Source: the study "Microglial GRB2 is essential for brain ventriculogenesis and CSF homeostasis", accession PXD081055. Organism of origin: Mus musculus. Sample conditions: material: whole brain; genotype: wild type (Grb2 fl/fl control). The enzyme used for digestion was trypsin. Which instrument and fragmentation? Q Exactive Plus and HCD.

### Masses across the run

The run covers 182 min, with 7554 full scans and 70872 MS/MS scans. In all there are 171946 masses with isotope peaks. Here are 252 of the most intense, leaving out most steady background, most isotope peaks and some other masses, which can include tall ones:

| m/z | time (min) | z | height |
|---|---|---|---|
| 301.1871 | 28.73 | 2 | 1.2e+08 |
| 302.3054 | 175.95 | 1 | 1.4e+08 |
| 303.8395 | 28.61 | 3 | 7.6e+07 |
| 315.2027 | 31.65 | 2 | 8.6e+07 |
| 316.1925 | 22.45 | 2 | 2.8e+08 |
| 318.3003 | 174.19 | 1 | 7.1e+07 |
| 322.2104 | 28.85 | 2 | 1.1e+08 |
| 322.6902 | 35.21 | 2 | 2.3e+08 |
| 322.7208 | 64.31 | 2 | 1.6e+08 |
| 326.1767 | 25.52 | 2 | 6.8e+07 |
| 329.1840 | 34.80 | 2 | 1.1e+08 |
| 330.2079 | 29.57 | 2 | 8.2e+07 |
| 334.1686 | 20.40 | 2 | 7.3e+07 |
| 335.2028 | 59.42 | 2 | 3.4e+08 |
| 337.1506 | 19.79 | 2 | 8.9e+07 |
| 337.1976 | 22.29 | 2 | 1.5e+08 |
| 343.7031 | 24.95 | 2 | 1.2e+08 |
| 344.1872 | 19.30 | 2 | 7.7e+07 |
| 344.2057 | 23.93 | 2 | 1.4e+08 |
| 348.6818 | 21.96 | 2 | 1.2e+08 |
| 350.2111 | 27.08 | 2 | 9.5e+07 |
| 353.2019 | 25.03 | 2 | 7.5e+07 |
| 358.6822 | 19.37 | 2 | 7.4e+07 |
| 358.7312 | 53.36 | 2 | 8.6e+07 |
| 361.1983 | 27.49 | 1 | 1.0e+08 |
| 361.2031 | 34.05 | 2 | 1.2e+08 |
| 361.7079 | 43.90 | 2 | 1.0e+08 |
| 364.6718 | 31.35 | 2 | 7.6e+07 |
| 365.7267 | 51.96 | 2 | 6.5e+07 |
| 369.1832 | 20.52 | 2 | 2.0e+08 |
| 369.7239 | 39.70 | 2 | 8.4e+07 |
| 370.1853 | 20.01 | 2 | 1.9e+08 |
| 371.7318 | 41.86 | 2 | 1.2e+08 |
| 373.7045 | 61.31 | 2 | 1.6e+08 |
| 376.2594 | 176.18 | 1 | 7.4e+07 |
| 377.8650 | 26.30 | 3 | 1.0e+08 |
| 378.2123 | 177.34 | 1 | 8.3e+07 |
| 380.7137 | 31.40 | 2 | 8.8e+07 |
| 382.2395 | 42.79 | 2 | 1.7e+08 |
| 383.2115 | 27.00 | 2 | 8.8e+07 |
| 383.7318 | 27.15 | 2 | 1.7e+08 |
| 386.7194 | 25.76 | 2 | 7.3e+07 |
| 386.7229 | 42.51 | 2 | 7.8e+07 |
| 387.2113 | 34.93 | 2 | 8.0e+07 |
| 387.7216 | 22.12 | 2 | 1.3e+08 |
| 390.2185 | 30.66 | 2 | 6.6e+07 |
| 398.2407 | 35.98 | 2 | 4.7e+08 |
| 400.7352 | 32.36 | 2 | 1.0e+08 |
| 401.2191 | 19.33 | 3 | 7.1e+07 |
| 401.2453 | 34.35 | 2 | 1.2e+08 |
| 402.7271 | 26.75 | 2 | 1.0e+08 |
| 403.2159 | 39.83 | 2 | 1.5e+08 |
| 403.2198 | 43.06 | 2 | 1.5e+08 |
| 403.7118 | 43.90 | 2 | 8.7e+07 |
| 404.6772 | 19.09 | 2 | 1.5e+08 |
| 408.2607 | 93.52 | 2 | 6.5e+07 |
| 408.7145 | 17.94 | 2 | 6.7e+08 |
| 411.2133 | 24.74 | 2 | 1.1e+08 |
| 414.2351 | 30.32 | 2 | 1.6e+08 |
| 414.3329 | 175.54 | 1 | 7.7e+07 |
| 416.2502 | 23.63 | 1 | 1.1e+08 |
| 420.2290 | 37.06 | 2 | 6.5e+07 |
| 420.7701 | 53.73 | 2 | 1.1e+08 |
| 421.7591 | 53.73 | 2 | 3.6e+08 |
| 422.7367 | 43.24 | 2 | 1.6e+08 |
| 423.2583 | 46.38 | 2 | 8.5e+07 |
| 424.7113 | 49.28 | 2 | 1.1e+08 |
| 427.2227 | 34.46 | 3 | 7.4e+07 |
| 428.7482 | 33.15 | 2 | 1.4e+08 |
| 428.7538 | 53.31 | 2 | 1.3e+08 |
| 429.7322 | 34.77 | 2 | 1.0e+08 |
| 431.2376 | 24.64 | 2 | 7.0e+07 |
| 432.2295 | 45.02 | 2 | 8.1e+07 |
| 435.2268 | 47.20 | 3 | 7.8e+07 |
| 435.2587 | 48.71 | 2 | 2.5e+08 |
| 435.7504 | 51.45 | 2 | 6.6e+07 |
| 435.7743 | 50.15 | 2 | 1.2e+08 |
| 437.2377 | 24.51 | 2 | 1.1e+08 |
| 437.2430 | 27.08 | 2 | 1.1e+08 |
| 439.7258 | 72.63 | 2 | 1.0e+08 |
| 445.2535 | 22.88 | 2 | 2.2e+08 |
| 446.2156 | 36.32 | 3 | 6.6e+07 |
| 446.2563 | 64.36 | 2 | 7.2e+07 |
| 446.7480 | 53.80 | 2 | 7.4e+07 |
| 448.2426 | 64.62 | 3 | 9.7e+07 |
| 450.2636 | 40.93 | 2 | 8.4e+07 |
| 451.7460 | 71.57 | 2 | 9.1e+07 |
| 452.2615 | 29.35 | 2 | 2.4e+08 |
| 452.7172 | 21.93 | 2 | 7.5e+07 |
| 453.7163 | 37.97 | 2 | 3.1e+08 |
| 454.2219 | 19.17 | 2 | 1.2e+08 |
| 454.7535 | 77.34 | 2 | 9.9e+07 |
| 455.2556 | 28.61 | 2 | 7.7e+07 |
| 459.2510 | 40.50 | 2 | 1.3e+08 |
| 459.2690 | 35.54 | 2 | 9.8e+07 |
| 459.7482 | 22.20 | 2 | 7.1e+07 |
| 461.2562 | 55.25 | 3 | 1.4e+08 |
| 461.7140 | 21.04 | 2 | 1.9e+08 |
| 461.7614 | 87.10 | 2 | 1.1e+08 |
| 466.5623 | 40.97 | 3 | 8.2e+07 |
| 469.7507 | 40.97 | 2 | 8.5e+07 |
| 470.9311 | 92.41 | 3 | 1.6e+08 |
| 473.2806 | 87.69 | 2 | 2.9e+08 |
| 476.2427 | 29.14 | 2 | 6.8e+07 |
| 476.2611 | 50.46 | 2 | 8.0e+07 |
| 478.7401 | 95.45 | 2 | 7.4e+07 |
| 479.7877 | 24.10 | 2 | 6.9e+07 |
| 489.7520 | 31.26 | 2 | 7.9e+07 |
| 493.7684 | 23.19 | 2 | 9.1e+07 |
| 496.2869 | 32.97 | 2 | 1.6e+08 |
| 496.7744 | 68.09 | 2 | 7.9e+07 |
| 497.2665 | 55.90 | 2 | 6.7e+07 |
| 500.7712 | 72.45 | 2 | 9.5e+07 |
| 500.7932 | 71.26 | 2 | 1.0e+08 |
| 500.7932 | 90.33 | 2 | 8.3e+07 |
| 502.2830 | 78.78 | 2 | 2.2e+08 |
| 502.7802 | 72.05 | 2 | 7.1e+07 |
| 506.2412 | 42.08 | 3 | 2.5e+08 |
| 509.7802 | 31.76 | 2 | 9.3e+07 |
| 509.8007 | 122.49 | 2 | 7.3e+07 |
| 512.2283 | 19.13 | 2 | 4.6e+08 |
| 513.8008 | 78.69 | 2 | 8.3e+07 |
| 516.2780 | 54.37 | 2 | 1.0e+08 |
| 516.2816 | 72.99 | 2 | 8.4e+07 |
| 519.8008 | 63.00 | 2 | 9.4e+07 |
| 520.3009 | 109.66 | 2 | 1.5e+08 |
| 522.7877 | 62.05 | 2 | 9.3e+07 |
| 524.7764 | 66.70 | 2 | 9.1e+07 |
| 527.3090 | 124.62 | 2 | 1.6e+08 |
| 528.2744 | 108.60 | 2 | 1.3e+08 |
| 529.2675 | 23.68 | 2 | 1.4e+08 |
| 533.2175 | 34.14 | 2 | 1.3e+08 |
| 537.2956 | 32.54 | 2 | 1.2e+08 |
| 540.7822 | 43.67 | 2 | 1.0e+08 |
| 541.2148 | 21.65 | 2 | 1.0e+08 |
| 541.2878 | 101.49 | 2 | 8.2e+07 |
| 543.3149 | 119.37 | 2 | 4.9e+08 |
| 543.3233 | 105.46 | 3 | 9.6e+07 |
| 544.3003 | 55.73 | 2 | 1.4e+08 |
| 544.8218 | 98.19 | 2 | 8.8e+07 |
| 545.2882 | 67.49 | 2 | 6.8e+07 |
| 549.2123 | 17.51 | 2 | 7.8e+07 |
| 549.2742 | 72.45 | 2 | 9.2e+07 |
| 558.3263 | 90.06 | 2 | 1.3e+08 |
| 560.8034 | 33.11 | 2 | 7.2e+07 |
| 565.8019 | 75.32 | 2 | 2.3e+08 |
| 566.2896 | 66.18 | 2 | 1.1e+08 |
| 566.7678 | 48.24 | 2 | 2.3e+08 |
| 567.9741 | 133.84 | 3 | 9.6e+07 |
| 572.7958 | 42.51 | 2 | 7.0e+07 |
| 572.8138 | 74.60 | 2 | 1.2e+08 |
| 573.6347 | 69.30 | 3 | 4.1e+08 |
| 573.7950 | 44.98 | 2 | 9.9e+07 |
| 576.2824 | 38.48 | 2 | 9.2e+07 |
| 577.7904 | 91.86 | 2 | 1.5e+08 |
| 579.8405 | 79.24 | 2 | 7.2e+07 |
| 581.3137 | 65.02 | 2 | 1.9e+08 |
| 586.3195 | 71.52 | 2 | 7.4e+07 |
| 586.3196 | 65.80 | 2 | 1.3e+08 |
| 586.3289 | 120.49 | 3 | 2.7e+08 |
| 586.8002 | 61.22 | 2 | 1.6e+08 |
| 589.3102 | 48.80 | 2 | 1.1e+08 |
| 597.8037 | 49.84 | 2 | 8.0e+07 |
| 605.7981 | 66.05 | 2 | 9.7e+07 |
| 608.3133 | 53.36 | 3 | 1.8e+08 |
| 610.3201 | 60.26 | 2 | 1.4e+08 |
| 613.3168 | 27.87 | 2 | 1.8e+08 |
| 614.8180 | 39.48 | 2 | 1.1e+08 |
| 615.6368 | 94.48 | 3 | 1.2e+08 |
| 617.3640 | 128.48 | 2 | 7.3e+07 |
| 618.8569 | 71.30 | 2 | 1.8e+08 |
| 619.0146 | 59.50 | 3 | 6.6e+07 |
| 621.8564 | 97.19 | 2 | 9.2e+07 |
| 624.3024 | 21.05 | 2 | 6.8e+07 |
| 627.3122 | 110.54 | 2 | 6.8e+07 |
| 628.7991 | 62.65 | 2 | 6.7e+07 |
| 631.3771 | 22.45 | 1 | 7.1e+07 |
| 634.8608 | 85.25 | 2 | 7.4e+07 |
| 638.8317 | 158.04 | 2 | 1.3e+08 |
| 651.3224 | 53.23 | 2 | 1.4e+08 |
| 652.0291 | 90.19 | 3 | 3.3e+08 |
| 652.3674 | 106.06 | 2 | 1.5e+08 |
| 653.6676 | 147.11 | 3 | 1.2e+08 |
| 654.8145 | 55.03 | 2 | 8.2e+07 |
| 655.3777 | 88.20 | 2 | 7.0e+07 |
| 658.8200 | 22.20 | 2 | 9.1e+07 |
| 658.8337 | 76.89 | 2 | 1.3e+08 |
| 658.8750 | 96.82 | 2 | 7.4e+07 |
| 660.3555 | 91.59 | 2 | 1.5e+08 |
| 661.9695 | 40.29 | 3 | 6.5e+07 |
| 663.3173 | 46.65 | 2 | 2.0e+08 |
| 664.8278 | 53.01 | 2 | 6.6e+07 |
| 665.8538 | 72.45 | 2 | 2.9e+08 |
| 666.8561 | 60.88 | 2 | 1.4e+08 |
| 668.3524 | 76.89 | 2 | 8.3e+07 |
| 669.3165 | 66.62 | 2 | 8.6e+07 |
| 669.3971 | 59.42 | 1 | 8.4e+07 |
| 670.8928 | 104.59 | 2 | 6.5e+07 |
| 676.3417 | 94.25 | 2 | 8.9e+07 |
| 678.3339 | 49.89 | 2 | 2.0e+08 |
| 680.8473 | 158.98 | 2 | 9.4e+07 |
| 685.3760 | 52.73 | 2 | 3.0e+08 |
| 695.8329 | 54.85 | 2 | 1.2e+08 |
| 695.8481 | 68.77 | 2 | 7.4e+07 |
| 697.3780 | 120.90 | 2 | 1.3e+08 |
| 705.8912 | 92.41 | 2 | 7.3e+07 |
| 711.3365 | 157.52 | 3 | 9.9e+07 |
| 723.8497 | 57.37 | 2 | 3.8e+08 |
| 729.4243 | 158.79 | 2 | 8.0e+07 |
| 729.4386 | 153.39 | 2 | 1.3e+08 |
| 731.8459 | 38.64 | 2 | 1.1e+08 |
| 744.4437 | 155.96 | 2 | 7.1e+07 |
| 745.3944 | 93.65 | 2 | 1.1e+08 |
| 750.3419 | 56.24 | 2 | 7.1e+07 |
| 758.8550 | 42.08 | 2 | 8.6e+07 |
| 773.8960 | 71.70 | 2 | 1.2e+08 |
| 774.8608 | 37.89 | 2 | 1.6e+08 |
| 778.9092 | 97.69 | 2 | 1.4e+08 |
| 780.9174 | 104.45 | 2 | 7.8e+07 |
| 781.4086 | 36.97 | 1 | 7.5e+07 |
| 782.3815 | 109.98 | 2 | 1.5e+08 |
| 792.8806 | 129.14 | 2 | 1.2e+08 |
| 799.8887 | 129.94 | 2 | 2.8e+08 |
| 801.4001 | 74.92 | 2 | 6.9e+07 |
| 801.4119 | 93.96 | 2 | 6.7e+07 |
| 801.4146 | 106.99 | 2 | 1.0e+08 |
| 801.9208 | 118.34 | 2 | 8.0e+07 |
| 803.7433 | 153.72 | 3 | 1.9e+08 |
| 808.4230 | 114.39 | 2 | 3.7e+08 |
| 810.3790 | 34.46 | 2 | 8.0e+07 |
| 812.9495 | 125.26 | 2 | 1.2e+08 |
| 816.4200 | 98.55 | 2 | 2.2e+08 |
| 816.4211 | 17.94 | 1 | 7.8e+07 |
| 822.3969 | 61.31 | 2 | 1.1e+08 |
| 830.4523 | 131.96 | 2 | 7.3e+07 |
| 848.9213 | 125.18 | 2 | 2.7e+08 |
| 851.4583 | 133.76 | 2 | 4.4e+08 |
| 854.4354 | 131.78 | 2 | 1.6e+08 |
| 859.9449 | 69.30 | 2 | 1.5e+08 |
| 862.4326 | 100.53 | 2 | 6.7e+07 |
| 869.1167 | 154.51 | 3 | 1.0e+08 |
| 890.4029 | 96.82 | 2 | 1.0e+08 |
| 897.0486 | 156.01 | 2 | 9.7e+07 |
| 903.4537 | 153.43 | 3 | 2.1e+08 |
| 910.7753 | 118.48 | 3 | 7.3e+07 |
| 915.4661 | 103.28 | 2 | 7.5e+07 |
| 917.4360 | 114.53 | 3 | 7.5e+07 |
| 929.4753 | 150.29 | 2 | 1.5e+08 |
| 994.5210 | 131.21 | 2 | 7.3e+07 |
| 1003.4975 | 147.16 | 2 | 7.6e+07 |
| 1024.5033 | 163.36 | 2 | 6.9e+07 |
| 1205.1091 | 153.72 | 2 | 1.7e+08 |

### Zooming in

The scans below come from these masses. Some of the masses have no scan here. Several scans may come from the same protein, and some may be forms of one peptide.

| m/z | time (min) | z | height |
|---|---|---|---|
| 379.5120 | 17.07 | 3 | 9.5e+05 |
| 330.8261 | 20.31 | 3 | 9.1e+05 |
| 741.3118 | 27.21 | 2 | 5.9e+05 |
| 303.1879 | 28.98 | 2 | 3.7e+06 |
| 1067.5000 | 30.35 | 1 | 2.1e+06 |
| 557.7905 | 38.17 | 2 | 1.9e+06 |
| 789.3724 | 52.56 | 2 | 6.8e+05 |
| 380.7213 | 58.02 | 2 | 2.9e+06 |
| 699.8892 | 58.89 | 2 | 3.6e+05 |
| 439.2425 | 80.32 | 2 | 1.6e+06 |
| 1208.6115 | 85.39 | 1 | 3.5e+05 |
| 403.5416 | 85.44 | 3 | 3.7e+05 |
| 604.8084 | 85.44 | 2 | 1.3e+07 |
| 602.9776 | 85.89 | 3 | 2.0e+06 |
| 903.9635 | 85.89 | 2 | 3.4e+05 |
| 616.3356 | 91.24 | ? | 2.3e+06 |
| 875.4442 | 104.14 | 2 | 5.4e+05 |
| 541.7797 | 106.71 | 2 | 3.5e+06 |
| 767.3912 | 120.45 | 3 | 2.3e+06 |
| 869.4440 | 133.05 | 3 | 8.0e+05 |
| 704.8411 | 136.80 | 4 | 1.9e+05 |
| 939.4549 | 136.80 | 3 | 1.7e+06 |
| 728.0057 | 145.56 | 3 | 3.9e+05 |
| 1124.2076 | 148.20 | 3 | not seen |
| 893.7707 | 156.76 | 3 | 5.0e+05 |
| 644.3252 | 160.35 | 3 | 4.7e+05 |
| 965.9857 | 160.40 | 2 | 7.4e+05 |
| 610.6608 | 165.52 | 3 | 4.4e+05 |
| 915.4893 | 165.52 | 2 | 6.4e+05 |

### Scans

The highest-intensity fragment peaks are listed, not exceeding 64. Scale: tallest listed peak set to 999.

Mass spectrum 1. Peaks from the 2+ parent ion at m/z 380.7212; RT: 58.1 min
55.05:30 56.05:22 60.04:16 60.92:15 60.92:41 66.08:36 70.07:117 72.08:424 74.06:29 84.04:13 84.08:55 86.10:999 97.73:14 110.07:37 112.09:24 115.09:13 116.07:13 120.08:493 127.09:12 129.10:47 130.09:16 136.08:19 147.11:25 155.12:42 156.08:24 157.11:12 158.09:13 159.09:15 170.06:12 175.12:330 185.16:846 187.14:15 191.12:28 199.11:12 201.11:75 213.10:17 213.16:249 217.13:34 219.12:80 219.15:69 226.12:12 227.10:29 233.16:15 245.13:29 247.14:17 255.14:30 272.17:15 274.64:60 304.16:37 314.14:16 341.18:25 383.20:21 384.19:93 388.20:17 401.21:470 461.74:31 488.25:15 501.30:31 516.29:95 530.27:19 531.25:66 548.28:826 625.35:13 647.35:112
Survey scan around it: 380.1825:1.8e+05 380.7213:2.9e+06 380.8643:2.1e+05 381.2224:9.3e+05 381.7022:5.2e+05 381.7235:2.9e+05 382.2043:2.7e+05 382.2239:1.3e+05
Plausible peptides: unassigned

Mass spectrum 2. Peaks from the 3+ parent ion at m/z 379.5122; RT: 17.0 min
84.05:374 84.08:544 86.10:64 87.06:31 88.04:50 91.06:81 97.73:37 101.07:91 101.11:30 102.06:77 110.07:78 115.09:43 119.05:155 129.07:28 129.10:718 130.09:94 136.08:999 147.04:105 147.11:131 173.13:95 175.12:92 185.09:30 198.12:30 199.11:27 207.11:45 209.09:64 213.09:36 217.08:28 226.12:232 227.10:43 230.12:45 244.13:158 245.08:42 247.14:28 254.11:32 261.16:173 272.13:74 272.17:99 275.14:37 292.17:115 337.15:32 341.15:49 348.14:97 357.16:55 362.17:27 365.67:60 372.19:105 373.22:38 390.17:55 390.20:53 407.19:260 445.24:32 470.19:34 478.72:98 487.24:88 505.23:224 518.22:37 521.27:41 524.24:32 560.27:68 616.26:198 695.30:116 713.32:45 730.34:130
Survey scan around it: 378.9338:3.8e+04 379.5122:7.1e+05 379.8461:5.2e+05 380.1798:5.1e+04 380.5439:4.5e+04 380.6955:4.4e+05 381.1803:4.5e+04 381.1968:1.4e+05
Plausible peptides:
* YKDPQDENK - 99%
Protein: DCN1-like protein 1 (Dcun1d1, Q9QZ73) (or a close relative)
Ion assignments: 84.05 (imm(E-18)) | 84.08 (imm(K-17)) | 87.06 (imm(N)) | 88.04 (imm(D)) | 101.07 (imm(Q)) | 101.11 (imm(K)) | 102.06 (imm(E)) | 129.10 (y1-18) | 130.09 (y1-17) | 136.08 (imm(Y)) | 147.11 (y1) | 185.09 (int. DP-28) | 198.12 (int. PQ-28) | 213.09 (int. DP) | 217.08 (int. DE-28) | 226.12 (int. PQ) | 244.13 (y2-17) | 245.08 (int. DE) | 261.16 (y2) | 275.14 (b2-17) | 292.17 (b2) | 341.15 (int. DPQ) | 357.16 (y6-17(2+)) | 365.67 (y6(2+)) | 372.19 (y3-18) | 390.17 (b3-17) | 390.20 (y3) | 407.19 (b3) | 478.72 (y8-17(2+)) | 487.24 (y8(2+)) | 505.23 (y4) | 616.26 (y5-17) | 713.32 (y6-17) | 730.34 (y6)

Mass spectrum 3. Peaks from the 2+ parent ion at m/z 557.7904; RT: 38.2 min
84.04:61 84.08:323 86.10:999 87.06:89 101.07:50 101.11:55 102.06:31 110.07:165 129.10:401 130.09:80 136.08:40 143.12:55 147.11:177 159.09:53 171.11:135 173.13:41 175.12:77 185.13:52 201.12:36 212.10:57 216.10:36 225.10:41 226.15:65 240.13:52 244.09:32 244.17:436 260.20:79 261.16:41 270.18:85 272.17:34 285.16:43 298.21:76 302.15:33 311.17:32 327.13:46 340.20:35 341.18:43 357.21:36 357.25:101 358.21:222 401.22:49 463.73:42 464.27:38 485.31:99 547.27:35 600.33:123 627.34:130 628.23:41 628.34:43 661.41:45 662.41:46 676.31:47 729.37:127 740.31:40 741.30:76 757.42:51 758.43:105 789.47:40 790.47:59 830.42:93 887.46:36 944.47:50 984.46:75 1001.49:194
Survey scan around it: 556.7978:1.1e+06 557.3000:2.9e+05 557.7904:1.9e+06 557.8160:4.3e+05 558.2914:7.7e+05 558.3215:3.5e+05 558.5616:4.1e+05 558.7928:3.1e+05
Plausible peptides:
* IGNTEDGALPK - 99%
Protein: (E3-independent) E2 ubiquitin-conjugating enzyme UBE2O (Ube2o, Q6ZPJ3)
Ion assignments: 84.04 (imm(E-18)) | 84.08 (imm(K-17)) | 86.10 (imm(L/I)) | 87.06 (imm(N)) | 101.11 (imm(K)) | 102.06 (imm(E)) | 129.10 (y1-18) | 130.09 (y1-17) | 143.12 (a2) | 147.11 (y1) | 171.11 (b2) | 185.13 (int. AL) | 216.10 (int. NT) | 226.15 (y2-18) | 244.09 (int. DGA) | 244.17 (y2) | 285.16 (b3) | 357.25 (y3) | 485.31 (y5) | 600.33 (y6) | 729.37 (y7) | 741.30 (b8-17) | 830.42 (y8) | 944.47 (y9) | 984.46 (y10-17) | 1001.49 (y10)

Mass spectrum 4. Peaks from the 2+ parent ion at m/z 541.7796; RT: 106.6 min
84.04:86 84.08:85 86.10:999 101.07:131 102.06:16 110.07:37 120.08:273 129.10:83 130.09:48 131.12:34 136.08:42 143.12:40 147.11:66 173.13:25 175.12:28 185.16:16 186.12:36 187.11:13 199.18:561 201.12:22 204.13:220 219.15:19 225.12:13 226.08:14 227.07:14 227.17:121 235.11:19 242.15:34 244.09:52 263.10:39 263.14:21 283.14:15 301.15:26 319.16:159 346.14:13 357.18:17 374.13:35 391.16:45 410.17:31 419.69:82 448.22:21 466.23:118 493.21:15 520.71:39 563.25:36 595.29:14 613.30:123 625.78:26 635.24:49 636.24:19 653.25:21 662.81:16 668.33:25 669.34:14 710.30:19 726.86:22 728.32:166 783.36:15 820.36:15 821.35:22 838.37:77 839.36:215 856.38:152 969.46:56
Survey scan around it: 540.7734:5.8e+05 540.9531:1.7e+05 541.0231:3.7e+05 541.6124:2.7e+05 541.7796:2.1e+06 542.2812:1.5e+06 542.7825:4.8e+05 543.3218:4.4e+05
Plausible peptides:
* LLQDFFN[+0.9840]GK - 99%
Protein: Heat shock cognate 71 kDa protein (Hspa8, P63017) (or a close relative)
Ion assignments: 84.04 (imm(Q-17)) | 84.08 (imm(K-17)) | 86.10 (imm(L/I)) | 101.07 (imm(Q)) | 120.08 (imm(F)) | 129.10 (y1-18) | 130.09 (y1-17) | 147.11 (y1) | 186.12 (y2-18) | 187.11 (y2-17) | 199.18 (a2) | 204.13 (y2) | 227.17 (b2) | 235.11 (int. DF-28) | 242.15 (int. LQ) | 244.09 (int. QD) | 263.10 (int. DF) | 301.15 (y3-18) | 319.16 (y3) | 357.18 (int. LQD) | 391.16 (int. QDF) | 410.17 (int. DFF) | 419.69 (y7-18(2+)) | 448.22 (y4-18) | 466.23 (y4) | 613.30 (y5) | 728.32 (y6) | 838.37 (y7-18) | 839.36 (y7-17) | 856.38 (y7) | 969.46 (y8)

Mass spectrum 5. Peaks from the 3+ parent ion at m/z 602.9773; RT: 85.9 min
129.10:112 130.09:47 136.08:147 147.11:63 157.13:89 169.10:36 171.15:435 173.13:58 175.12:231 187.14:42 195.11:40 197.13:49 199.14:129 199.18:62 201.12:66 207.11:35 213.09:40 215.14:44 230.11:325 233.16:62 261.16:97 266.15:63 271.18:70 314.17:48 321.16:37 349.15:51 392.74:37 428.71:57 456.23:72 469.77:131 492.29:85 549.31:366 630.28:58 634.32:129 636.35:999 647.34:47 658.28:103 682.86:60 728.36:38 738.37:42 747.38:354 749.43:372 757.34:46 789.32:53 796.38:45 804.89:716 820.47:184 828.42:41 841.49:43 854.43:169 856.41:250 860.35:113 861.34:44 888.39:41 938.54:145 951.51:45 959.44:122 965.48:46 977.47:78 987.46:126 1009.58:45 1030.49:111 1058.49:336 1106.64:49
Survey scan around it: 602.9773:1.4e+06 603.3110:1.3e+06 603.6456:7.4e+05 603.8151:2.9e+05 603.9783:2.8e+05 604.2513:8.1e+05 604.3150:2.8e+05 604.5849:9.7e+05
Plausible peptides:
* VVDEREQMAISGGFIR - 99%
Protein: Synaptosomal-associated protein 25 (Snap25, P60879)
Ion assignments: 171.15 (a2) | 173.13 (int. IS-28) | 175.12 (y1) | 199.14 (b2) | 201.12 (int. IS) | 233.16 (int. FI-28) | 261.16 (int. FI) | 271.18 (y2-17) | 314.17 (b3) | 349.15 (int. SGGF) | 428.71 (b7(2+)) | 492.29 (y4) | 549.31 (y5) | 636.35 (y6) | 682.86 (y12(2+)) | 728.36 (b6) | 738.37 (y13-18(2+)) | 747.38 (y13(2+)) | 749.43 (y7) | 796.38 (y14-17(2+)) | 804.89 (y14(2+)) | 820.47 (y8) | 828.42 (a7) | 854.43 (y15(2+)) | 856.41 (b7) | 951.51 (y9) | 987.46 (b8) | 1030.49 (a9) | 1058.49 (b9)

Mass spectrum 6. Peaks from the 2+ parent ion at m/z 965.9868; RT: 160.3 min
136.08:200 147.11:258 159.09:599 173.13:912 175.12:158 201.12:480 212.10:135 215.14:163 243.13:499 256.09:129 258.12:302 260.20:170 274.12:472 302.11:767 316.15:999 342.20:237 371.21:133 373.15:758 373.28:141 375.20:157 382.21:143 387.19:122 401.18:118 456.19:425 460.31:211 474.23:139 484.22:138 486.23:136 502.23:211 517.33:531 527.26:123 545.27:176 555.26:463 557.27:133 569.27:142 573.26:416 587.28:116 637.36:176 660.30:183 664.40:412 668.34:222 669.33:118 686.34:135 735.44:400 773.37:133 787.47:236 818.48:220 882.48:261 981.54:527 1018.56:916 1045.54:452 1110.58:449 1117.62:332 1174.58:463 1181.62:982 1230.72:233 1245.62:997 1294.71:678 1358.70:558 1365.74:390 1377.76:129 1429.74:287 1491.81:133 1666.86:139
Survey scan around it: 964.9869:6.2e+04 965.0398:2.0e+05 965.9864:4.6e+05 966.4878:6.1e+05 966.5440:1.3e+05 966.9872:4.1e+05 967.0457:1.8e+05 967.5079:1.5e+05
Plausible peptides:
* TVDWALAEYM[+15.9949]AFGSLLK - 99%
Protein: 2-oxoglutarate dehydrogenase complex component E1 (Ogdh, Q60597)
Ion assignments: 136.08 (imm(Y)) | 147.11 (y1) | 159.09 (imm(W)) | 173.13 (a2) | 201.12 (b2) | 258.12 (int. WA) | 260.20 (y2) | 274.12 (int. DW-28) | 302.11 (int. DW) | 316.15 (b3) | 371.21 (int. WAL) | 373.15 (int. DWA) | 373.28 (y3) | 401.18 (int. VDW) | 460.31 (y4) | 474.23 (a4) | 484.22 (b4-18) | 486.23 (int. DWAL) | 502.23 (b4) | 517.33 (y5) | 545.27 (a5) | 555.26 (b5-18) | 573.26 (b5) | 664.40 (y6) | 668.34 (b6-18) | 735.44 (y7) | 818.48 (y8-64) | 882.48 (y8) | 981.54 (y9-64) | 1045.54 (y9) | 1110.58 (y10-64) | 1174.58 (y10) | 1181.62 (y11-64) | 1245.62 (y11) | 1294.71 (y12-64) | 1358.70 (y12) | 1365.74 (y13-64) | 1429.74 (y13)
Another precursor seems to contribute: IEVVNFLVPNAVYDIVK (2+), giving 243.13 (b2) | 342.20 (b3) | 637.36 (y5) | 1018.56 (y9) | 1117.62 (y10)

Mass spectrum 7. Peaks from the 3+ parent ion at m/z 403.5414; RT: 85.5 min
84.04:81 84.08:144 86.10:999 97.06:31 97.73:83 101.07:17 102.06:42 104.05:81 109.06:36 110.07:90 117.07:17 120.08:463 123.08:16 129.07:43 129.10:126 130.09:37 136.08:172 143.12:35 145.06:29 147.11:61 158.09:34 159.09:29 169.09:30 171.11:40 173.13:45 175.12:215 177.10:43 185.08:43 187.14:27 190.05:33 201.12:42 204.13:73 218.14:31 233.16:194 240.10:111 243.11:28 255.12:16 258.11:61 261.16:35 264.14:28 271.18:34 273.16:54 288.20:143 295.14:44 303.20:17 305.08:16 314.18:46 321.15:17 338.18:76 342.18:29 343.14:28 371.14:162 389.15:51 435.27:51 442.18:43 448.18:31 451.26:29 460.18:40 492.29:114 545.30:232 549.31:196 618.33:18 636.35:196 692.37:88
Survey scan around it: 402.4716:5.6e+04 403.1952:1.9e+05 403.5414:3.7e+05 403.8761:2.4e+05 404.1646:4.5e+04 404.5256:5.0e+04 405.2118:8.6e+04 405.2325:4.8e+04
Relative to scan 5, the neutral mass is about 598.31 Da lighter. Shared peaks include that scan's y1, y4, y5 and y6. Moved by the same mass: scan 5's b7 to 258.11 (b2 here), b8 to 389.15 (b3 here), b9 to 460.18 (b4 here).
Plausible peptides:
* EQMAISGGFIR - 99%
Protein: Synaptosomal-associated protein 25 (Snap25, P60879)
Ion assignments: 84.04 (imm(E-18)) | 86.10 (imm(L/I)) | 101.07 (imm(Q)) | 102.06 (a1) | 104.05 (imm(M)) | 117.07 (int. SG-28) | 120.08 (imm(F)) | 145.06 (int. SG) | 158.09 (y1-17) | 173.13 (int. IS-28) | 175.12 (y1) | 201.12 (int. IS) | 218.14 (y3(2+)) | 233.16 (int. FI-28) | 240.10 (b2-18) | 258.11 (b2) | 261.16 (int. FI) | 271.18 (y2-17) | 288.20 (y2) | 371.14 (b3-18) | 389.15 (b3) | 435.27 (y3) | 442.18 (b4-18) | 460.18 (b4) | 492.29 (y4) | 549.31 (y5) | 618.33 (y6-18) | 636.35 (y6)

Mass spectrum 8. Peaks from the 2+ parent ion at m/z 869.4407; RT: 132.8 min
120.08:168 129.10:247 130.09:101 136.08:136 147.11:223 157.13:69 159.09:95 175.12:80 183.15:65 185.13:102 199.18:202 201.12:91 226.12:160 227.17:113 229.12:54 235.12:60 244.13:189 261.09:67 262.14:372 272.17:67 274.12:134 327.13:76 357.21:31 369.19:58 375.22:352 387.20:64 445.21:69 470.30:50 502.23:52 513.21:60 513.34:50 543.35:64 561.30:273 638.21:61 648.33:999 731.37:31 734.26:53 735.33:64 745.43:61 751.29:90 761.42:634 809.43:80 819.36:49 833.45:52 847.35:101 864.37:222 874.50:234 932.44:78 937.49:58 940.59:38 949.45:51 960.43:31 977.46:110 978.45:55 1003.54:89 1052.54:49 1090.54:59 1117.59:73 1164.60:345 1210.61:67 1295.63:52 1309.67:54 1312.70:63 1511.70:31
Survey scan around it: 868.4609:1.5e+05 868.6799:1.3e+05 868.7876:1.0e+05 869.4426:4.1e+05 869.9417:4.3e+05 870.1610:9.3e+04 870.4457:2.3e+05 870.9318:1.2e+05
Plausible peptides:
* ILDKC[+47.9847]NEIISWLDK - 90%
Protein: Heat shock cognate 71 kDa protein (Hspa8, P63017)
Ion assignments: 129.10 (y1-18) | 130.09 (y1-17) | 147.11 (y1) | 159.09 (imm(W)) | 199.18 (a2) | 201.12 (int. IS) | 227.17 (b2) | 229.12 (int. LD) | 244.13 (y2-18) | 262.14 (y2) | 274.12 (int. SW) | 357.21 (y3-18) | 369.19 (int. ISW-18) | 375.22 (y3) | 387.20 (int. ISW) | 470.30 (b4) | 502.23 (int. SWLD) | 561.30 (y4) | 648.33 (y5) | 735.33 (b6) | 761.42 (y6) | 847.35 (b7-17) | 864.37 (b7) | 874.50 (y7) | 960.43 (b8-17) | 977.46 (b8) | 1003.54 (y8) | 1090.54 (b9) | 1117.59 (y9) | 1511.70 (y12)

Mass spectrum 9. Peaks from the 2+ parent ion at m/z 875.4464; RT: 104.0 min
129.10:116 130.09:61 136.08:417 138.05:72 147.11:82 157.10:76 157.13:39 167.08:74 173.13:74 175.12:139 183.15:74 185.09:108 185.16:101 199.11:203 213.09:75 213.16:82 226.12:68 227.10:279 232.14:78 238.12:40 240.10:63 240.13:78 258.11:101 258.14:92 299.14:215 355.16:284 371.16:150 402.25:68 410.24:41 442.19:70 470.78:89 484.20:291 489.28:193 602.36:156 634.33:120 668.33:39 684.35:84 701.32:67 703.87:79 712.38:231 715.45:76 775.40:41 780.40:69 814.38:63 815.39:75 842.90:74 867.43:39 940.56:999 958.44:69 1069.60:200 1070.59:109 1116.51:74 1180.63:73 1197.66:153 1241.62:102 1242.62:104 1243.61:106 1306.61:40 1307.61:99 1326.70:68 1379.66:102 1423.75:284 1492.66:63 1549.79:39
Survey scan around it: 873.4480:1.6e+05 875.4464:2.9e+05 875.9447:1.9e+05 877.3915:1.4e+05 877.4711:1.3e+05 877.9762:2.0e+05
Plausible peptides:
* YYPEQEPQLLSGIGR - 99%
Protein: Trafficking protein particle complex subunit 12 (Trappc12, Q8K2L8)
Ion assignments: 136.08 (imm(Y)) | 175.12 (y1) | 199.11 (int. PE-28) | 226.12 (int. PQ) | 227.10 (int. PE) | 232.14 (y2) | 240.10 (int. EQ-18) | 240.13 (int. LSG-18) | 258.11 (int. EQ) | 258.14 (int. LSG) | 299.14 (a2) | 355.16 (int. PEQ) | 402.25 (y4) | 470.78 (y9(2+)) | 484.20 (int. PEQE) | 489.28 (y5) | 602.36 (y6) | 703.87 (y13-17(2+)) | 712.38 (y13(2+)) | 715.45 (y7) | 940.56 (y9) | 1069.60 (y10) | 1180.63 (y11-17) | 1197.66 (y11) | 1326.70 (y12) | 1423.75 (y13)

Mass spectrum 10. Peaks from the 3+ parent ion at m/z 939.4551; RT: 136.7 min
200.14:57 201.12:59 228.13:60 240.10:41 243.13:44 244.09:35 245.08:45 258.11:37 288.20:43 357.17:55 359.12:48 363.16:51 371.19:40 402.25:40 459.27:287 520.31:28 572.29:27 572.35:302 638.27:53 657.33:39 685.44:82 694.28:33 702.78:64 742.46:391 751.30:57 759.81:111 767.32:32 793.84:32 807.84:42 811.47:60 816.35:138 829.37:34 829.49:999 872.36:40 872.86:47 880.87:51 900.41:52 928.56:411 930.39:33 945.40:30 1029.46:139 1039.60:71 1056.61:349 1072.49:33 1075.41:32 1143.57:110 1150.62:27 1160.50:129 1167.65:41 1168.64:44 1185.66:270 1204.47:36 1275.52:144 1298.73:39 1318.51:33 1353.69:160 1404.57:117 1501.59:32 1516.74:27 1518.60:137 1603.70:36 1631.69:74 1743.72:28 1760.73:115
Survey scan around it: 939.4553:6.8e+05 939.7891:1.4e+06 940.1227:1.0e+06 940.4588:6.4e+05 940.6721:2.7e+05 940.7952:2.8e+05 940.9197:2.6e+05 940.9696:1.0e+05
Plausible peptides:
* VTNDARENEMDENLEQVSGIIGNLR - 99%
Protein: Synaptosomal-associated protein 25 (Snap25, P60879)
Ion assignments: 200.14 (int. NL-28) | 201.12 (b2) | 228.13 (int. NL) | 240.10 (int. EQ-18) | 243.13 (int. LE) | 244.09 (int. EN) | 245.08 (int. DE) | 258.11 (int. EQ) | 288.20 (y2) | 357.17 (int. ENL) | 359.12 (int. DEN) | 371.19 (int. LEQ) | 402.25 (y3) | 459.27 (y4) | 572.35 (y5) | 638.27 (b11(2+)) | 657.33 (b6) | 685.44 (y6) | 702.78 (b12(2+)) | 742.46 (y7) | 751.30 (b13-17(2+)) | 759.81 (b13(2+)) | 807.84 (b14-17(2+)) | 816.35 (b14(2+)) | 829.49 (y8) | 872.36 (b15-17(2+)) | 872.86 (b15-17(2+) isotope) | 880.87 (b15(2+)) | 900.41 (b8) | 928.56 (y9) | 1029.46 (b9) | 1039.60 (y10-17) | 1056.61 (y10) | 1160.50 (b10) | 1167.65 (y11-18) | 1168.64 (y11-17) | 1185.66 (y11) | 1275.52 (b11) | 1298.73 (y12) | 1404.57 (b12) | 1501.59 (b13-17) | 1518.60 (b13) | 1603.70 (a14) | 1631.69 (b14) | 1743.72 (b15-17) | 1760.73 (b15)

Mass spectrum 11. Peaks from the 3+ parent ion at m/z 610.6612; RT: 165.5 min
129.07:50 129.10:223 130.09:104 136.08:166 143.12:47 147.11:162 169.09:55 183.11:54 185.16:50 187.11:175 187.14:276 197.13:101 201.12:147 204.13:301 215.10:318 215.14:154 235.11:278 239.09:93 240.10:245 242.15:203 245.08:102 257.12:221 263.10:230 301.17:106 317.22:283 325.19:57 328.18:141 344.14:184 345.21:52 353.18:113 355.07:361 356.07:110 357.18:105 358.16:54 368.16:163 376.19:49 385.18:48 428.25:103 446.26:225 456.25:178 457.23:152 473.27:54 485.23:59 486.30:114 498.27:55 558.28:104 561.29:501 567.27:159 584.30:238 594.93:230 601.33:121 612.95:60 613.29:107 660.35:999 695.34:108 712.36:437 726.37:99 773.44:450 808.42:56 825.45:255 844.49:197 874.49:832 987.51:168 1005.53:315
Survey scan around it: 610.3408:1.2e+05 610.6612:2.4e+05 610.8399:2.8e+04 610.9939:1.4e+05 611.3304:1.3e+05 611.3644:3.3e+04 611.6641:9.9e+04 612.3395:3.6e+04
Plausible peptides:
* VDLQQQIMTIVDELGK - 99%
Protein: Alpha-tubulin N-acetyltransferase 1 (Atat1, Q8K341)
Ion assignments: 129.10 (y1-18) | 130.09 (y1-17) | 147.11 (y1) | 187.11 (a2) | 187.14 (int. TI-28) | 197.13 (int. TI-18) | 204.13 (y2) | 215.10 (b2) | 215.14 (int. TI) | 242.15 (int. LQ) | 245.08 (int. DE) | 257.12 (int. QQ) | 317.22 (y3) | 328.18 (b3) | 344.14 (int. VDE) | 357.18 (int. DLQ) | 358.16 (int. DEL) | 385.18 (int. QQQ) | 428.25 (y4-18) | 446.26 (y4) | 456.25 (b4) | 457.23 (int. IVDE) | 485.23 (int. DLQQ) | 498.27 (int. LQQQ) | 561.29 (y5) | 567.27 (b5-17) | 584.30 (b5) | 660.35 (y6) | 695.34 (b6-17) | 712.36 (b6) | 773.44 (y7) | 808.42 (b7-17) | 825.45 (b7) | 874.49 (y8) | 987.51 (y9-18) | 1005.53 (y9)

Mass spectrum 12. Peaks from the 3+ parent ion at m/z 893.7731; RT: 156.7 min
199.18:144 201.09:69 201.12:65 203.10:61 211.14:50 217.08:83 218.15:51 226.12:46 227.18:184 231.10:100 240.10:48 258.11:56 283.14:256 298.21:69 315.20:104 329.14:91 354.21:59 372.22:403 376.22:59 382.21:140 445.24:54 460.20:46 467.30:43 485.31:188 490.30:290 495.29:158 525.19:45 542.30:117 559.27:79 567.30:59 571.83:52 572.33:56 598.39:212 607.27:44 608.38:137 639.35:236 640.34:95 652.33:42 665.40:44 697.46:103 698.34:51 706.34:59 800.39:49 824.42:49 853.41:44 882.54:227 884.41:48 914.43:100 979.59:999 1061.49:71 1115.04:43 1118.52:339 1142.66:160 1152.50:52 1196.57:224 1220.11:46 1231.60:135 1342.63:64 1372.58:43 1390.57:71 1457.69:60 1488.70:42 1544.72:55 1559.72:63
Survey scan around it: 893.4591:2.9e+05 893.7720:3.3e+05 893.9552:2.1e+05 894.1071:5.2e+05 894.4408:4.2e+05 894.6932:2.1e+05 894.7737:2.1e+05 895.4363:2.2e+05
Plausible peptides:
* VSDSGLFFDDSYGFYPGQVLIGPAK - 99%
Protein: (E3-independent) E2 ubiquitin-conjugating enzyme UBE2O (Ube2o, Q6ZPJ3)
Ion assignments: 199.18 (int. LI-28) | 201.12 (y2-17) | 218.15 (y2) | 226.12 (int. GPA) | 227.18 (int. LI) | 283.14 (int. PGQ) | 315.20 (y3) | 354.21 (y4-18) | 372.22 (y4) | 382.21 (int. PGQV) | 485.31 (y5) | 490.30 (y10(2+)) | 495.29 (int. PGQVL) | 525.19 (int. FFDD) | 559.27 (b6) | 571.83 (y11(2+)) | 572.33 (y11(2+) isotope) | 598.39 (y6) | 608.38 (int. PGQVLI) | 697.46 (y7) | 706.34 (b7) | 853.41 (b8) | 882.54 (y9) | 979.59 (y10) | 1142.66 (y11) | 1372.58 (b13-18) | 1390.57 (b13)

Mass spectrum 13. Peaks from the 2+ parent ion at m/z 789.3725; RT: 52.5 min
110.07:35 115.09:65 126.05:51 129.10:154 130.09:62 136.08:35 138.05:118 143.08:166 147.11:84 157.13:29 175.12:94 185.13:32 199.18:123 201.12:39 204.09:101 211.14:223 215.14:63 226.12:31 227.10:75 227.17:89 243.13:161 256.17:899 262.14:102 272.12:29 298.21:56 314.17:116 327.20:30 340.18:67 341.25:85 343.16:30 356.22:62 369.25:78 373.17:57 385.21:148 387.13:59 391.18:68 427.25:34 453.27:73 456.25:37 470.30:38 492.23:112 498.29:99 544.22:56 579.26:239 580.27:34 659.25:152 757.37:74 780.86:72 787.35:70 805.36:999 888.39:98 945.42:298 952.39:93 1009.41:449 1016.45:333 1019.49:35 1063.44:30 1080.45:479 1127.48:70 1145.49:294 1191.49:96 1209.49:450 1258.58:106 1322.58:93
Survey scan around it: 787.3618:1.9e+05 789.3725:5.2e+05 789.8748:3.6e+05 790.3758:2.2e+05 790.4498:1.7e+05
Plausible peptides:
* AALLEAGM[+15.9949]PESTEDK - 99%
Protein: (E3-independent) E2 ubiquitin-conjugating enzyme UBE2O (Ube2o, Q6ZPJ3)
Ion assignments: 115.09 (a2) | 129.10 (y1-18) | 130.09 (y1-17) | 143.08 (b2) | 147.11 (y1) | 157.13 (int. AL-28) | 185.13 (int. AL) | 199.18 (int. LL-28) | 215.14 (int. LE-28) | 227.10 (int. PE) | 227.17 (int. LL) | 243.13 (int. LE) | 256.17 (b3) | 262.14 (y2) | 298.21 (int. ALL) | 314.17 (int. LEA) | 341.25 (a4) | 356.22 (int. LLE) | 369.25 (b4) | 373.17 (y3-18) | 391.18 (y3) | 427.25 (int. ALLE) | 470.30 (a5) | 492.23 (y4) | 498.29 (b5) | 544.22 (int. PESTE) | 579.26 (y5) | 659.25 (int. PESTED) | 757.37 (prec-64(2+)) | 780.86 (prec-17(2+)) | 787.35 (y7-18) | 805.36 (y7) | 888.39 (y8-64) | 945.42 (y9-64) | 952.39 (y8) | 1009.41 (y9) | 1016.45 (y10-64) | 1080.45 (y10) | 1145.49 (y11-64) | 1191.49 (y11-18) | 1209.49 (y11) | 1258.58 (y12-64) | 1322.58 (y12)

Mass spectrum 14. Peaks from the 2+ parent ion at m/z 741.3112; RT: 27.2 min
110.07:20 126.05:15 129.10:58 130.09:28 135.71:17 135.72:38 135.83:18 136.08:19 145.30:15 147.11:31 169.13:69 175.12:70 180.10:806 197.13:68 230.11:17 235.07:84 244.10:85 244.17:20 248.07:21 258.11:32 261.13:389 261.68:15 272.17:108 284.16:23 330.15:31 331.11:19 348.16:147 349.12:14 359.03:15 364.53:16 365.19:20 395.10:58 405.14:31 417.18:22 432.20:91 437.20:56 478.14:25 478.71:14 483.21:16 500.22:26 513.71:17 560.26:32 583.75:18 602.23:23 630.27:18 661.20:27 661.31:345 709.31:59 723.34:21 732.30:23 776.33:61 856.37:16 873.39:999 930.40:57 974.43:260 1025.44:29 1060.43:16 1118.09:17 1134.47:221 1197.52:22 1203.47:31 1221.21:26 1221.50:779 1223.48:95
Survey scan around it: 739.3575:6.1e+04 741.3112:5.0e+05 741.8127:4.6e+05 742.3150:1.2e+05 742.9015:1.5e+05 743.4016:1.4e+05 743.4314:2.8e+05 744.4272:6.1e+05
Plausible peptides:
* IM[+15.9949]SC[+57.0215]TPDTQC[+57.0215]PR - 99%
Protein: (E3-independent) E2 ubiquitin-conjugating enzyme UBE2O (Ube2o, Q6ZPJ3)
Ion assignments: 175.12 (y1) | 197.13 (b2-64) | 230.11 (int. TQ) | 235.07 (int. M[+15.9949]S) | 248.07 (int. SC[+57.0215]) | 261.13 (b2) | 272.17 (y2) | 284.16 (b3-64) | 330.15 (b3-18) | 331.11 (int. SC[+57.0215]T-18) | 348.16 (b3) | 349.12 (int. SC[+57.0215]T) | 395.10 (int. M[+15.9949]SC[+57.0215]) | 432.20 (y3) | 437.20 (y7(2+)) | 478.71 (y8-18(2+)) | 560.26 (y4) | 602.23 (int. PDTQC[+57.0215]) | 661.31 (y5) | 709.31 (prec-64(2+)) | 732.30 (prec-18(2+)) | 776.33 (y6) | 856.37 (y7-17) | 873.39 (y7) | 974.43 (y8) | 1134.47 (y9) | 1221.50 (y10)

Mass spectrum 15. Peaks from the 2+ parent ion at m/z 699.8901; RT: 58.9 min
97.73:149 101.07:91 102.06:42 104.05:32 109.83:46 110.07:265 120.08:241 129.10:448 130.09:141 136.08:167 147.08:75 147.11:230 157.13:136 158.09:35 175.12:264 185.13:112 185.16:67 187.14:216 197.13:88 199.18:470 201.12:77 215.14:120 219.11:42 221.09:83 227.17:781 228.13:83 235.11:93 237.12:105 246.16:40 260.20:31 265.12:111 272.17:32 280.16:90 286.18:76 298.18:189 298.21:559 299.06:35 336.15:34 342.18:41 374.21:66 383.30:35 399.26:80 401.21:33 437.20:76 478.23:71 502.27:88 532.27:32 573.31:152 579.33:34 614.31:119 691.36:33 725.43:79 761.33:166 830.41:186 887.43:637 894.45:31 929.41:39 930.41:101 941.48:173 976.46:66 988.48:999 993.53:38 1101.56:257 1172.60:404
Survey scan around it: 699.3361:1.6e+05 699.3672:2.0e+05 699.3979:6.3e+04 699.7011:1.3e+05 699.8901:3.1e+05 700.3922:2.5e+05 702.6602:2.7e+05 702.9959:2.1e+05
Plausible peptides:
* LLAITGEQAQQAR - 99%
Protein: Alanine--tRNA ligase, mitochondrial (Aars2, Q14CH7)
Ion assignments: 101.07 (imm(Q)) | 102.06 (imm(E)) | 157.13 (int. LA-28) | 158.09 (y1-17) | 175.12 (y1) | 185.13 (int. LA) | 187.14 (int. IT-28) | 197.13 (int. IT-18) | 199.18 (a2) | 215.14 (int. IT) | 227.17 (b2) | 246.16 (y2) | 286.18 (int. AIT) | 298.21 (b3) | 374.21 (y3) | 399.26 (int. LAIT) | 502.27 (y4) | 573.31 (y5) | 830.41 (y7) | 887.43 (y8) | 988.48 (y9) | 1101.56 (y10) | 1172.60 (y11)

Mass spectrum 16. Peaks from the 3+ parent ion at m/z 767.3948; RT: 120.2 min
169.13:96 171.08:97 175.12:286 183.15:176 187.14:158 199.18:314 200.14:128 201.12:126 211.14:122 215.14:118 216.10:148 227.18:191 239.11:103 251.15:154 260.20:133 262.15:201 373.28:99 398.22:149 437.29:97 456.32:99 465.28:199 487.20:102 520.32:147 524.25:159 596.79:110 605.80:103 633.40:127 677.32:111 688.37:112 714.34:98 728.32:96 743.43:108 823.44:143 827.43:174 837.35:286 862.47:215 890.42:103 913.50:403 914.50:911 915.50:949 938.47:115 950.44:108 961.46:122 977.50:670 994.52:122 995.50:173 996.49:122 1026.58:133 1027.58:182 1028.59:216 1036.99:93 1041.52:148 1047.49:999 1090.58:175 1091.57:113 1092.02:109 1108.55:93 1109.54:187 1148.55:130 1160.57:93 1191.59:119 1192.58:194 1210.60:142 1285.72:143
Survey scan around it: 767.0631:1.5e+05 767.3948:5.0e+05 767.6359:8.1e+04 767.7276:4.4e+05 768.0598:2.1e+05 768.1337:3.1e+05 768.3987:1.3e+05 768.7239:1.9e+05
Plausible peptides:
* IQQETGGLVDVLPLC[+57.0215]GETSQR - 90%
Protein: Rho guanine nucleotide exchange factor 11 (Arhgef11, Q68FM7)
Ion assignments: 175.12 (y1) | 524.25 (y9(2+)) | 677.32 (y6) | 714.34 (b7) | 827.43 (b8) | 837.35 (y7) | 950.44 (y8) | 1041.52 (b10) | 1047.49 (y9) | 1160.57 (y10)
Another precursor seems to contribute: IITHPNFNGNTLDNDIM[+15.9949]LIK (3+), giving 227.18 (b2) | 260.20 (y2) | 373.28 (y3) | 465.28 (b4) | 520.32 (y4) | 633.40 (y5) | 862.47 (y7) | 977.50 (y8) | 994.52 (b9) | 1090.58 (y9) | 1108.55 (b10)

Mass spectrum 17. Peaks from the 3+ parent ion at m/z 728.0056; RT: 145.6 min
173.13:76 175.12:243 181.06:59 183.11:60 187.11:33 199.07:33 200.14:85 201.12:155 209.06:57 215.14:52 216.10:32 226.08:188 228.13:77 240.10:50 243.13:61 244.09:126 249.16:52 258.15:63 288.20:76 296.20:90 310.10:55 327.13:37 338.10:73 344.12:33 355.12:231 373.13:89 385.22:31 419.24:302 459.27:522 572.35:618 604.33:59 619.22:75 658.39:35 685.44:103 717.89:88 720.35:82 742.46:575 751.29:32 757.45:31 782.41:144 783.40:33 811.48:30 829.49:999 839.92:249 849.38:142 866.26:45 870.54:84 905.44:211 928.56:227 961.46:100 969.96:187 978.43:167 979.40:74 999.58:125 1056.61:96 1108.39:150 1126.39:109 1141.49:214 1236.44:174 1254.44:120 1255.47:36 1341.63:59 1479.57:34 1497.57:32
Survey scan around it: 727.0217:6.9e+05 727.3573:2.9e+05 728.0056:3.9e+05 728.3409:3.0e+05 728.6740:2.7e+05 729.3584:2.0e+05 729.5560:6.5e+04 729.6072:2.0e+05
Against scan 10, this peptide measures about 634.35 Da lighter. The peaks in common include scan 10's y2, y4, y5, y6, y7, y8, y9 and y10. Shifted by that mass: that scan's b15 to 1126.39 (b9 here).
Plausible peptides:
* ENEMDENLEQVSGIIGNLR plus a sodium ion in place of a proton (+21.982 Da), site not determined - 90%
Protein: Synaptosomal-associated protein 25 (Snap25, P60879)
Ion assignments: 175.12 (y1) | 187.11 (int. VS) | 200.14 (int. NL-28) | 216.10 (a2) | 226.08 (b2-18) | 228.13 (int. NL) | 244.09 (b2) | 258.15 (int. SGI) | 288.20 (y2) | 355.12 (b3-18) | 373.13 (b3) | 385.22 (y3-17) | 459.27 (y4) | 572.35 (y5) | 604.33 (y11(2+)) | 685.44 (y6) | 717.89 (y13(2+)) | 742.46 (y7) | 782.41 (y14(2+)) | 811.48 (y8-18) | 829.49 (y8) | 839.92 (y15(2+)) | 905.44 (y16(2+)) | 928.56 (y9) | 969.96 (y17(2+)) | 1056.61 (y10) | 1108.39 (b9-18) | 1126.39 (b9) | 1236.44 (b10-18) | 1479.57 (b13-18) | 1497.57 (b13)

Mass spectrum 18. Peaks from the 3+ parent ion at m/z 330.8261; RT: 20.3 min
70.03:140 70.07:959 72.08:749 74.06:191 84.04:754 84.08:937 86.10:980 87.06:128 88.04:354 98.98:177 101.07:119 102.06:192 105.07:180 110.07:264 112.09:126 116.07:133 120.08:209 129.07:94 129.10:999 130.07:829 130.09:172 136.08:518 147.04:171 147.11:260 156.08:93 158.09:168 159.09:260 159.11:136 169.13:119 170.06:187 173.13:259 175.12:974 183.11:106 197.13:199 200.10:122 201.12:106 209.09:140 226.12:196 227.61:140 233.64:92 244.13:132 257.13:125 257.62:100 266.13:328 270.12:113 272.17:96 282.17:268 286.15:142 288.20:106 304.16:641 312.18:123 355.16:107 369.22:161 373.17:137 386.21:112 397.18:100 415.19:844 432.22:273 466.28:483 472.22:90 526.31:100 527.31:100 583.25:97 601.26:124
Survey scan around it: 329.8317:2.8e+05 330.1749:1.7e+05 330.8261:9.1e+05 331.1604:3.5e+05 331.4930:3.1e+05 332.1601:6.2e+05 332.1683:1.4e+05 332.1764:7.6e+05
Plausible peptides:
* QQSAWENK - 65%
* DKEWQER - 20%
Different peptides fit this precursor.
Protein: Sperm motility kinase X (Q8C0X8), if the peptide is right
Ion assignments, assuming the first: 74.06 (y1(2+)) | 84.04 (imm(E-18)) | 84.08 (imm(K-17)) | 87.06 (imm(N)) | 101.07 (a1) | 102.06 (imm(E)) | 129.10 (y1-18) | 130.09 (y1-17) | 147.11 (y1) | 159.09 (imm(W)) | 244.13 (y2-17) | 257.13 (b2) | 373.17 (y3-17) | 397.18 (b4-18) | 415.19 (b4) | 601.26 (b5)

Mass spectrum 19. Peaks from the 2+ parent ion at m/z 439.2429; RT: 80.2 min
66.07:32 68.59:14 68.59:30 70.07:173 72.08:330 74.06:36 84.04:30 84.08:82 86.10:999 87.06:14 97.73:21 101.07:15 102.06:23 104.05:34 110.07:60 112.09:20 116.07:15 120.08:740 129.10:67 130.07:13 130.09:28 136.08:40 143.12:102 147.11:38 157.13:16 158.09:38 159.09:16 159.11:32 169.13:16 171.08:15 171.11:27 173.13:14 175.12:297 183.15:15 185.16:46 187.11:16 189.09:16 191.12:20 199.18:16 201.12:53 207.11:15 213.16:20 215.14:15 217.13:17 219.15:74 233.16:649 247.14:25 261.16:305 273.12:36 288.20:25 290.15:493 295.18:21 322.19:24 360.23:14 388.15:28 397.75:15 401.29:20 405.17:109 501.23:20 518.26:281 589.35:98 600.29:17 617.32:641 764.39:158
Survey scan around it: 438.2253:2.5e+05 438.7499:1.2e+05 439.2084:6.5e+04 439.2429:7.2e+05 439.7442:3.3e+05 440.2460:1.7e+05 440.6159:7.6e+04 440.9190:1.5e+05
Plausible peptides:
* LFVLDDR - 99%
Protein: Alpha-tubulin N-acetyltransferase 1 (Atat1, Q8K341)
Ion assignments: 72.08 (imm(V)) | 86.10 (imm(L/I)) | 112.09 (imm(R-17)) | 120.08 (imm(F)) | 158.09 (y1-17) | 175.12 (y1) | 185.16 (int. VL-28) | 213.16 (int. VL) | 219.15 (int. FV-28) | 233.16 (a2) | 247.14 (int. FV) | 261.16 (b2) | 273.12 (y2-17) | 290.15 (y2) | 360.23 (b3) | 388.15 (y3-17) | 405.17 (y3) | 501.23 (y4-17) | 518.26 (y4) | 600.29 (y5-17) | 617.32 (y5) | 764.39 (y6)

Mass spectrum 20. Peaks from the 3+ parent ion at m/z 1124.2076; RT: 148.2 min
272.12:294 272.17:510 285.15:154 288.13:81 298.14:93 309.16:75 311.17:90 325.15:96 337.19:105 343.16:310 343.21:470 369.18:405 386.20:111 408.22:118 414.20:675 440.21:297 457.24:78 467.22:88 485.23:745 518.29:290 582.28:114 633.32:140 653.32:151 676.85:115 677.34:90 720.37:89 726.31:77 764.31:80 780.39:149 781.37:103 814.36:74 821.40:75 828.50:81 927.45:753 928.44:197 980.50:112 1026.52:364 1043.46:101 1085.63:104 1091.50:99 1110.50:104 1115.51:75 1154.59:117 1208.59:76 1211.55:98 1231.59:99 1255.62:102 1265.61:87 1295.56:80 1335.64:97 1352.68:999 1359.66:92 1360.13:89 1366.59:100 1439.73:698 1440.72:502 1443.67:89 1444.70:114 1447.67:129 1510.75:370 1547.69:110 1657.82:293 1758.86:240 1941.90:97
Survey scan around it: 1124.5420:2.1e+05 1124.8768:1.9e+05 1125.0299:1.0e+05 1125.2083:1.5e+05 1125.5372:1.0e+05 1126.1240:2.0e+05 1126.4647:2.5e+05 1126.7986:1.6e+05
Plausible peptides:
* AEAAAAPAPAAGPGQM[+15.9949]SFTFASPTQVFFDSANVK - 99%
Protein: ATP synthase F(1) complex subunit delta, mitochondrial (Atp5f1d, Q9D3D9)
Ion assignments: 272.12 (b3) | 285.15 (int. ANV) | 311.17 (int. AAAP) | 325.15 (b4-18) | 337.19 (int. APAP) | 343.16 (b4) | 386.20 (a5) | 408.22 (int. PAPAA) | 414.20 (b5) | 457.24 (a6) | 467.22 (b6-18) | 485.23 (b6) | 518.29 (y5) | 582.28 (b7) | 633.32 (y6) | 653.32 (b8) | 676.85 (y12(2+)) | 720.37 (y13(2+)) | 780.39 (y7) | 821.40 (b10) | 927.45 (y8) | 1026.52 (y9) | 1154.59 (y10) | 1211.55 (y22(2+)) | 1231.59 (b15) | 1255.62 (y11) | 1335.64 (y12-17) | 1352.68 (y12) | 1359.66 (y26(2+)) | 1439.73 (y13) | 1443.67 (y28(2+)) | 1447.67 (b17-18) | 1510.75 (y14) | 1657.82 (y15) | 1758.86 (y16)

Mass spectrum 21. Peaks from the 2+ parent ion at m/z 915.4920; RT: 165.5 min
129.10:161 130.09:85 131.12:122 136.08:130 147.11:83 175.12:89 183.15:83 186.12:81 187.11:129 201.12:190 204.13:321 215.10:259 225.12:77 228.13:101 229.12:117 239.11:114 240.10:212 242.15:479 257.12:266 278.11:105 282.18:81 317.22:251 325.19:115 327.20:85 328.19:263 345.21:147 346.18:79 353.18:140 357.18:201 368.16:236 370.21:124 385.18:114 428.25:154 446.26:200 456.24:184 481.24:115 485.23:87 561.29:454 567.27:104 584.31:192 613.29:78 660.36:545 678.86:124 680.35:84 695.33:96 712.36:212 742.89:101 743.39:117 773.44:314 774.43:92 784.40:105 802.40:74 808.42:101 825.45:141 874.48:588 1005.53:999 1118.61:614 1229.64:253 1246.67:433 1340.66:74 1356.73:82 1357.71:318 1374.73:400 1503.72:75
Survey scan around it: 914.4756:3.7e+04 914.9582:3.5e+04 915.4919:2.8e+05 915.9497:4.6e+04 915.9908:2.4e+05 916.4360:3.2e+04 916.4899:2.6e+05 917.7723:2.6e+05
The same neutral mass as scan 11, at another charge and at about the same time. The peaks in common include scan 11's y2, y3, y4, y5, y6, y7, y8 and y9.
Plausible peptides:
* VDLQQQIMTIVDELGK - 99%
Protein: Alpha-tubulin N-acetyltransferase 1 (Atat1, Q8K341)
Ion assignments: 129.10 (y1-18) | 130.09 (y1-17) | 147.11 (y1) | 186.12 (y2-18) | 187.11 (a2) | 201.12 (int. DL-28) | 204.13 (y2) | 215.10 (b2) | 229.12 (int. DL) | 242.15 (int. LQ) | 257.12 (int. QQ) | 317.22 (y3) | 328.19 (b3) | 346.18 (int. IMT) | 357.18 (int. DLQ) | 370.21 (int. LQQ) | 428.25 (y4-18) | 446.26 (y4) | 456.24 (b4) | 485.23 (int. DLQQ) | 561.29 (y5) | 567.27 (b5-17) | 584.31 (b5) | 660.36 (y6) | 678.86 (y12-18(2+)) | 695.33 (b6-17) | 712.36 (b6) | 742.89 (y13-18(2+)) | 743.39 (y13-17(2+)) | 773.44 (y7) | 808.42 (b7-17) | 825.45 (b7) | 874.48 (y8) | 1005.53 (y9) | 1118.61 (y10) | 1229.64 (y11-17) | 1246.67 (y11) | 1356.73 (y12-18) | 1357.71 (y12-17) | 1374.73 (y12)

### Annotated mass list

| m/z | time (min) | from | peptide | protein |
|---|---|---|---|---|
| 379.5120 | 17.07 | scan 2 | YKDPQDENK | Dcun1d1 (or a close relative) |
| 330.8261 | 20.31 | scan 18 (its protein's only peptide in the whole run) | QQSAWENK (uncertain) | Sperm motility kinase X (Q8C0X8), if the peptide is right (rests on one peptide) |
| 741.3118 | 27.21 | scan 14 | IM[+15.9949]SC[+57.0215]TPDTQC[+57.0215]PR | Ube2o |
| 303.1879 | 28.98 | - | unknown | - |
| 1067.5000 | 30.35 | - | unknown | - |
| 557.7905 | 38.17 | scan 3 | IGNTEDGALPK | Ube2o |
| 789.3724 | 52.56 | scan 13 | AALLEAGM[+15.9949]PESTEDK | Ube2o |
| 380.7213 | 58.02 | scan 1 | unknown | - |
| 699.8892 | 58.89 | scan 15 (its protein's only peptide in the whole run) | LLAITGEQAQQAR | Aars2 (rests on one peptide) |
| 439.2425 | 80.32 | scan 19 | LFVLDDR | Atat1 |
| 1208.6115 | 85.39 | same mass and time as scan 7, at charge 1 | EQMAISGGFIR | Snap25 |
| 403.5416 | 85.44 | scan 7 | EQMAISGGFIR | Snap25 |
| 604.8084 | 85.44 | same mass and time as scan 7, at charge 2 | EQMAISGGFIR | Snap25 |
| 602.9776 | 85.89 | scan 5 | VVDEREQMAISGGFIR | Snap25 |
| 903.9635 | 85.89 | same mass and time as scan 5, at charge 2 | VVDEREQMAISGGFIR | Snap25 |
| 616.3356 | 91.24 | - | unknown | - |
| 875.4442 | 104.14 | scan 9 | YYPEQEPQLLSGIGR | Trappc12 |
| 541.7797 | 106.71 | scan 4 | LLQDFFN[+0.9840]GK | Hspa8 (or a close relative) |
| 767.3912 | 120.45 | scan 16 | IQQETGGLVDVLPLC[+57.0215]GETSQR | Arhgef11 |
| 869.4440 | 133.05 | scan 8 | ILDKC[+47.9847]NEIISWLDK | Hspa8 |
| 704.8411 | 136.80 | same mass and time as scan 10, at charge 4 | VTNDARENEMDENLEQVSGIIGNLR | Snap25 |
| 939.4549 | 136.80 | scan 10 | VTNDARENEMDENLEQVSGIIGNLR | Snap25 |
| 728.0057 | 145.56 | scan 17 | ENEMDENLEQVSGIIGNLR, carrying a sodium ion in place of a proton (+21.982 Da) at an undetermined site | Snap25 |
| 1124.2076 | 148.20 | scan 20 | AEAAAAPAPAAGPGQM[+15.9949]SFTFASPTQVFFDSANVK | Atp5f1d |
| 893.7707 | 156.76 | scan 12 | VSDSGLFFDDSYGFYPGQVLIGPAK | Ube2o |
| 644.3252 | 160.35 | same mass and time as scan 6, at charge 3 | TVDWALAEYM[+15.9949]AFGSLLK | Ogdh |
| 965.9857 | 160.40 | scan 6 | TVDWALAEYM[+15.9949]AFGSLLK | Ogdh |
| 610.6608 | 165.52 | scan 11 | VDLQQQIMTIVDELGK | Atat1 |
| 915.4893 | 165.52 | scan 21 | VDLQQQIMTIVDELGK | Atat1 |

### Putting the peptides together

- Scans 3, 12, 13 and 14: 4 peptides of (E3-independent) E2 ubiquitin-conjugating enzyme UBE2O (Ube2o, Q6ZPJ3). These scans cover residues 242-266, 392-403, 657-667 and 1274-1288 of its 1288 residues.
- Scans 4 and 8: 2 peptides of Heat shock cognate 71 kDa protein (Hspa8, P63017). These scans cover residues 349-357 and 570-583 of its 646 residues. 1 of the peptides could also come from a close relative.
- Scans 5, 7, 10 and 17: 4 peptides of Synaptosomal-associated protein 25 (Snap25, P60879). These scans cover residues 120-135 and 137-161 of its 206 residues.
- Scans 11, 19 and 21: 2 peptides of Alpha-tubulin N-acetyltransferase 1 (Atat1, Q8K341). These scans cover residues 37-52 and 104-110 of its 421 residues.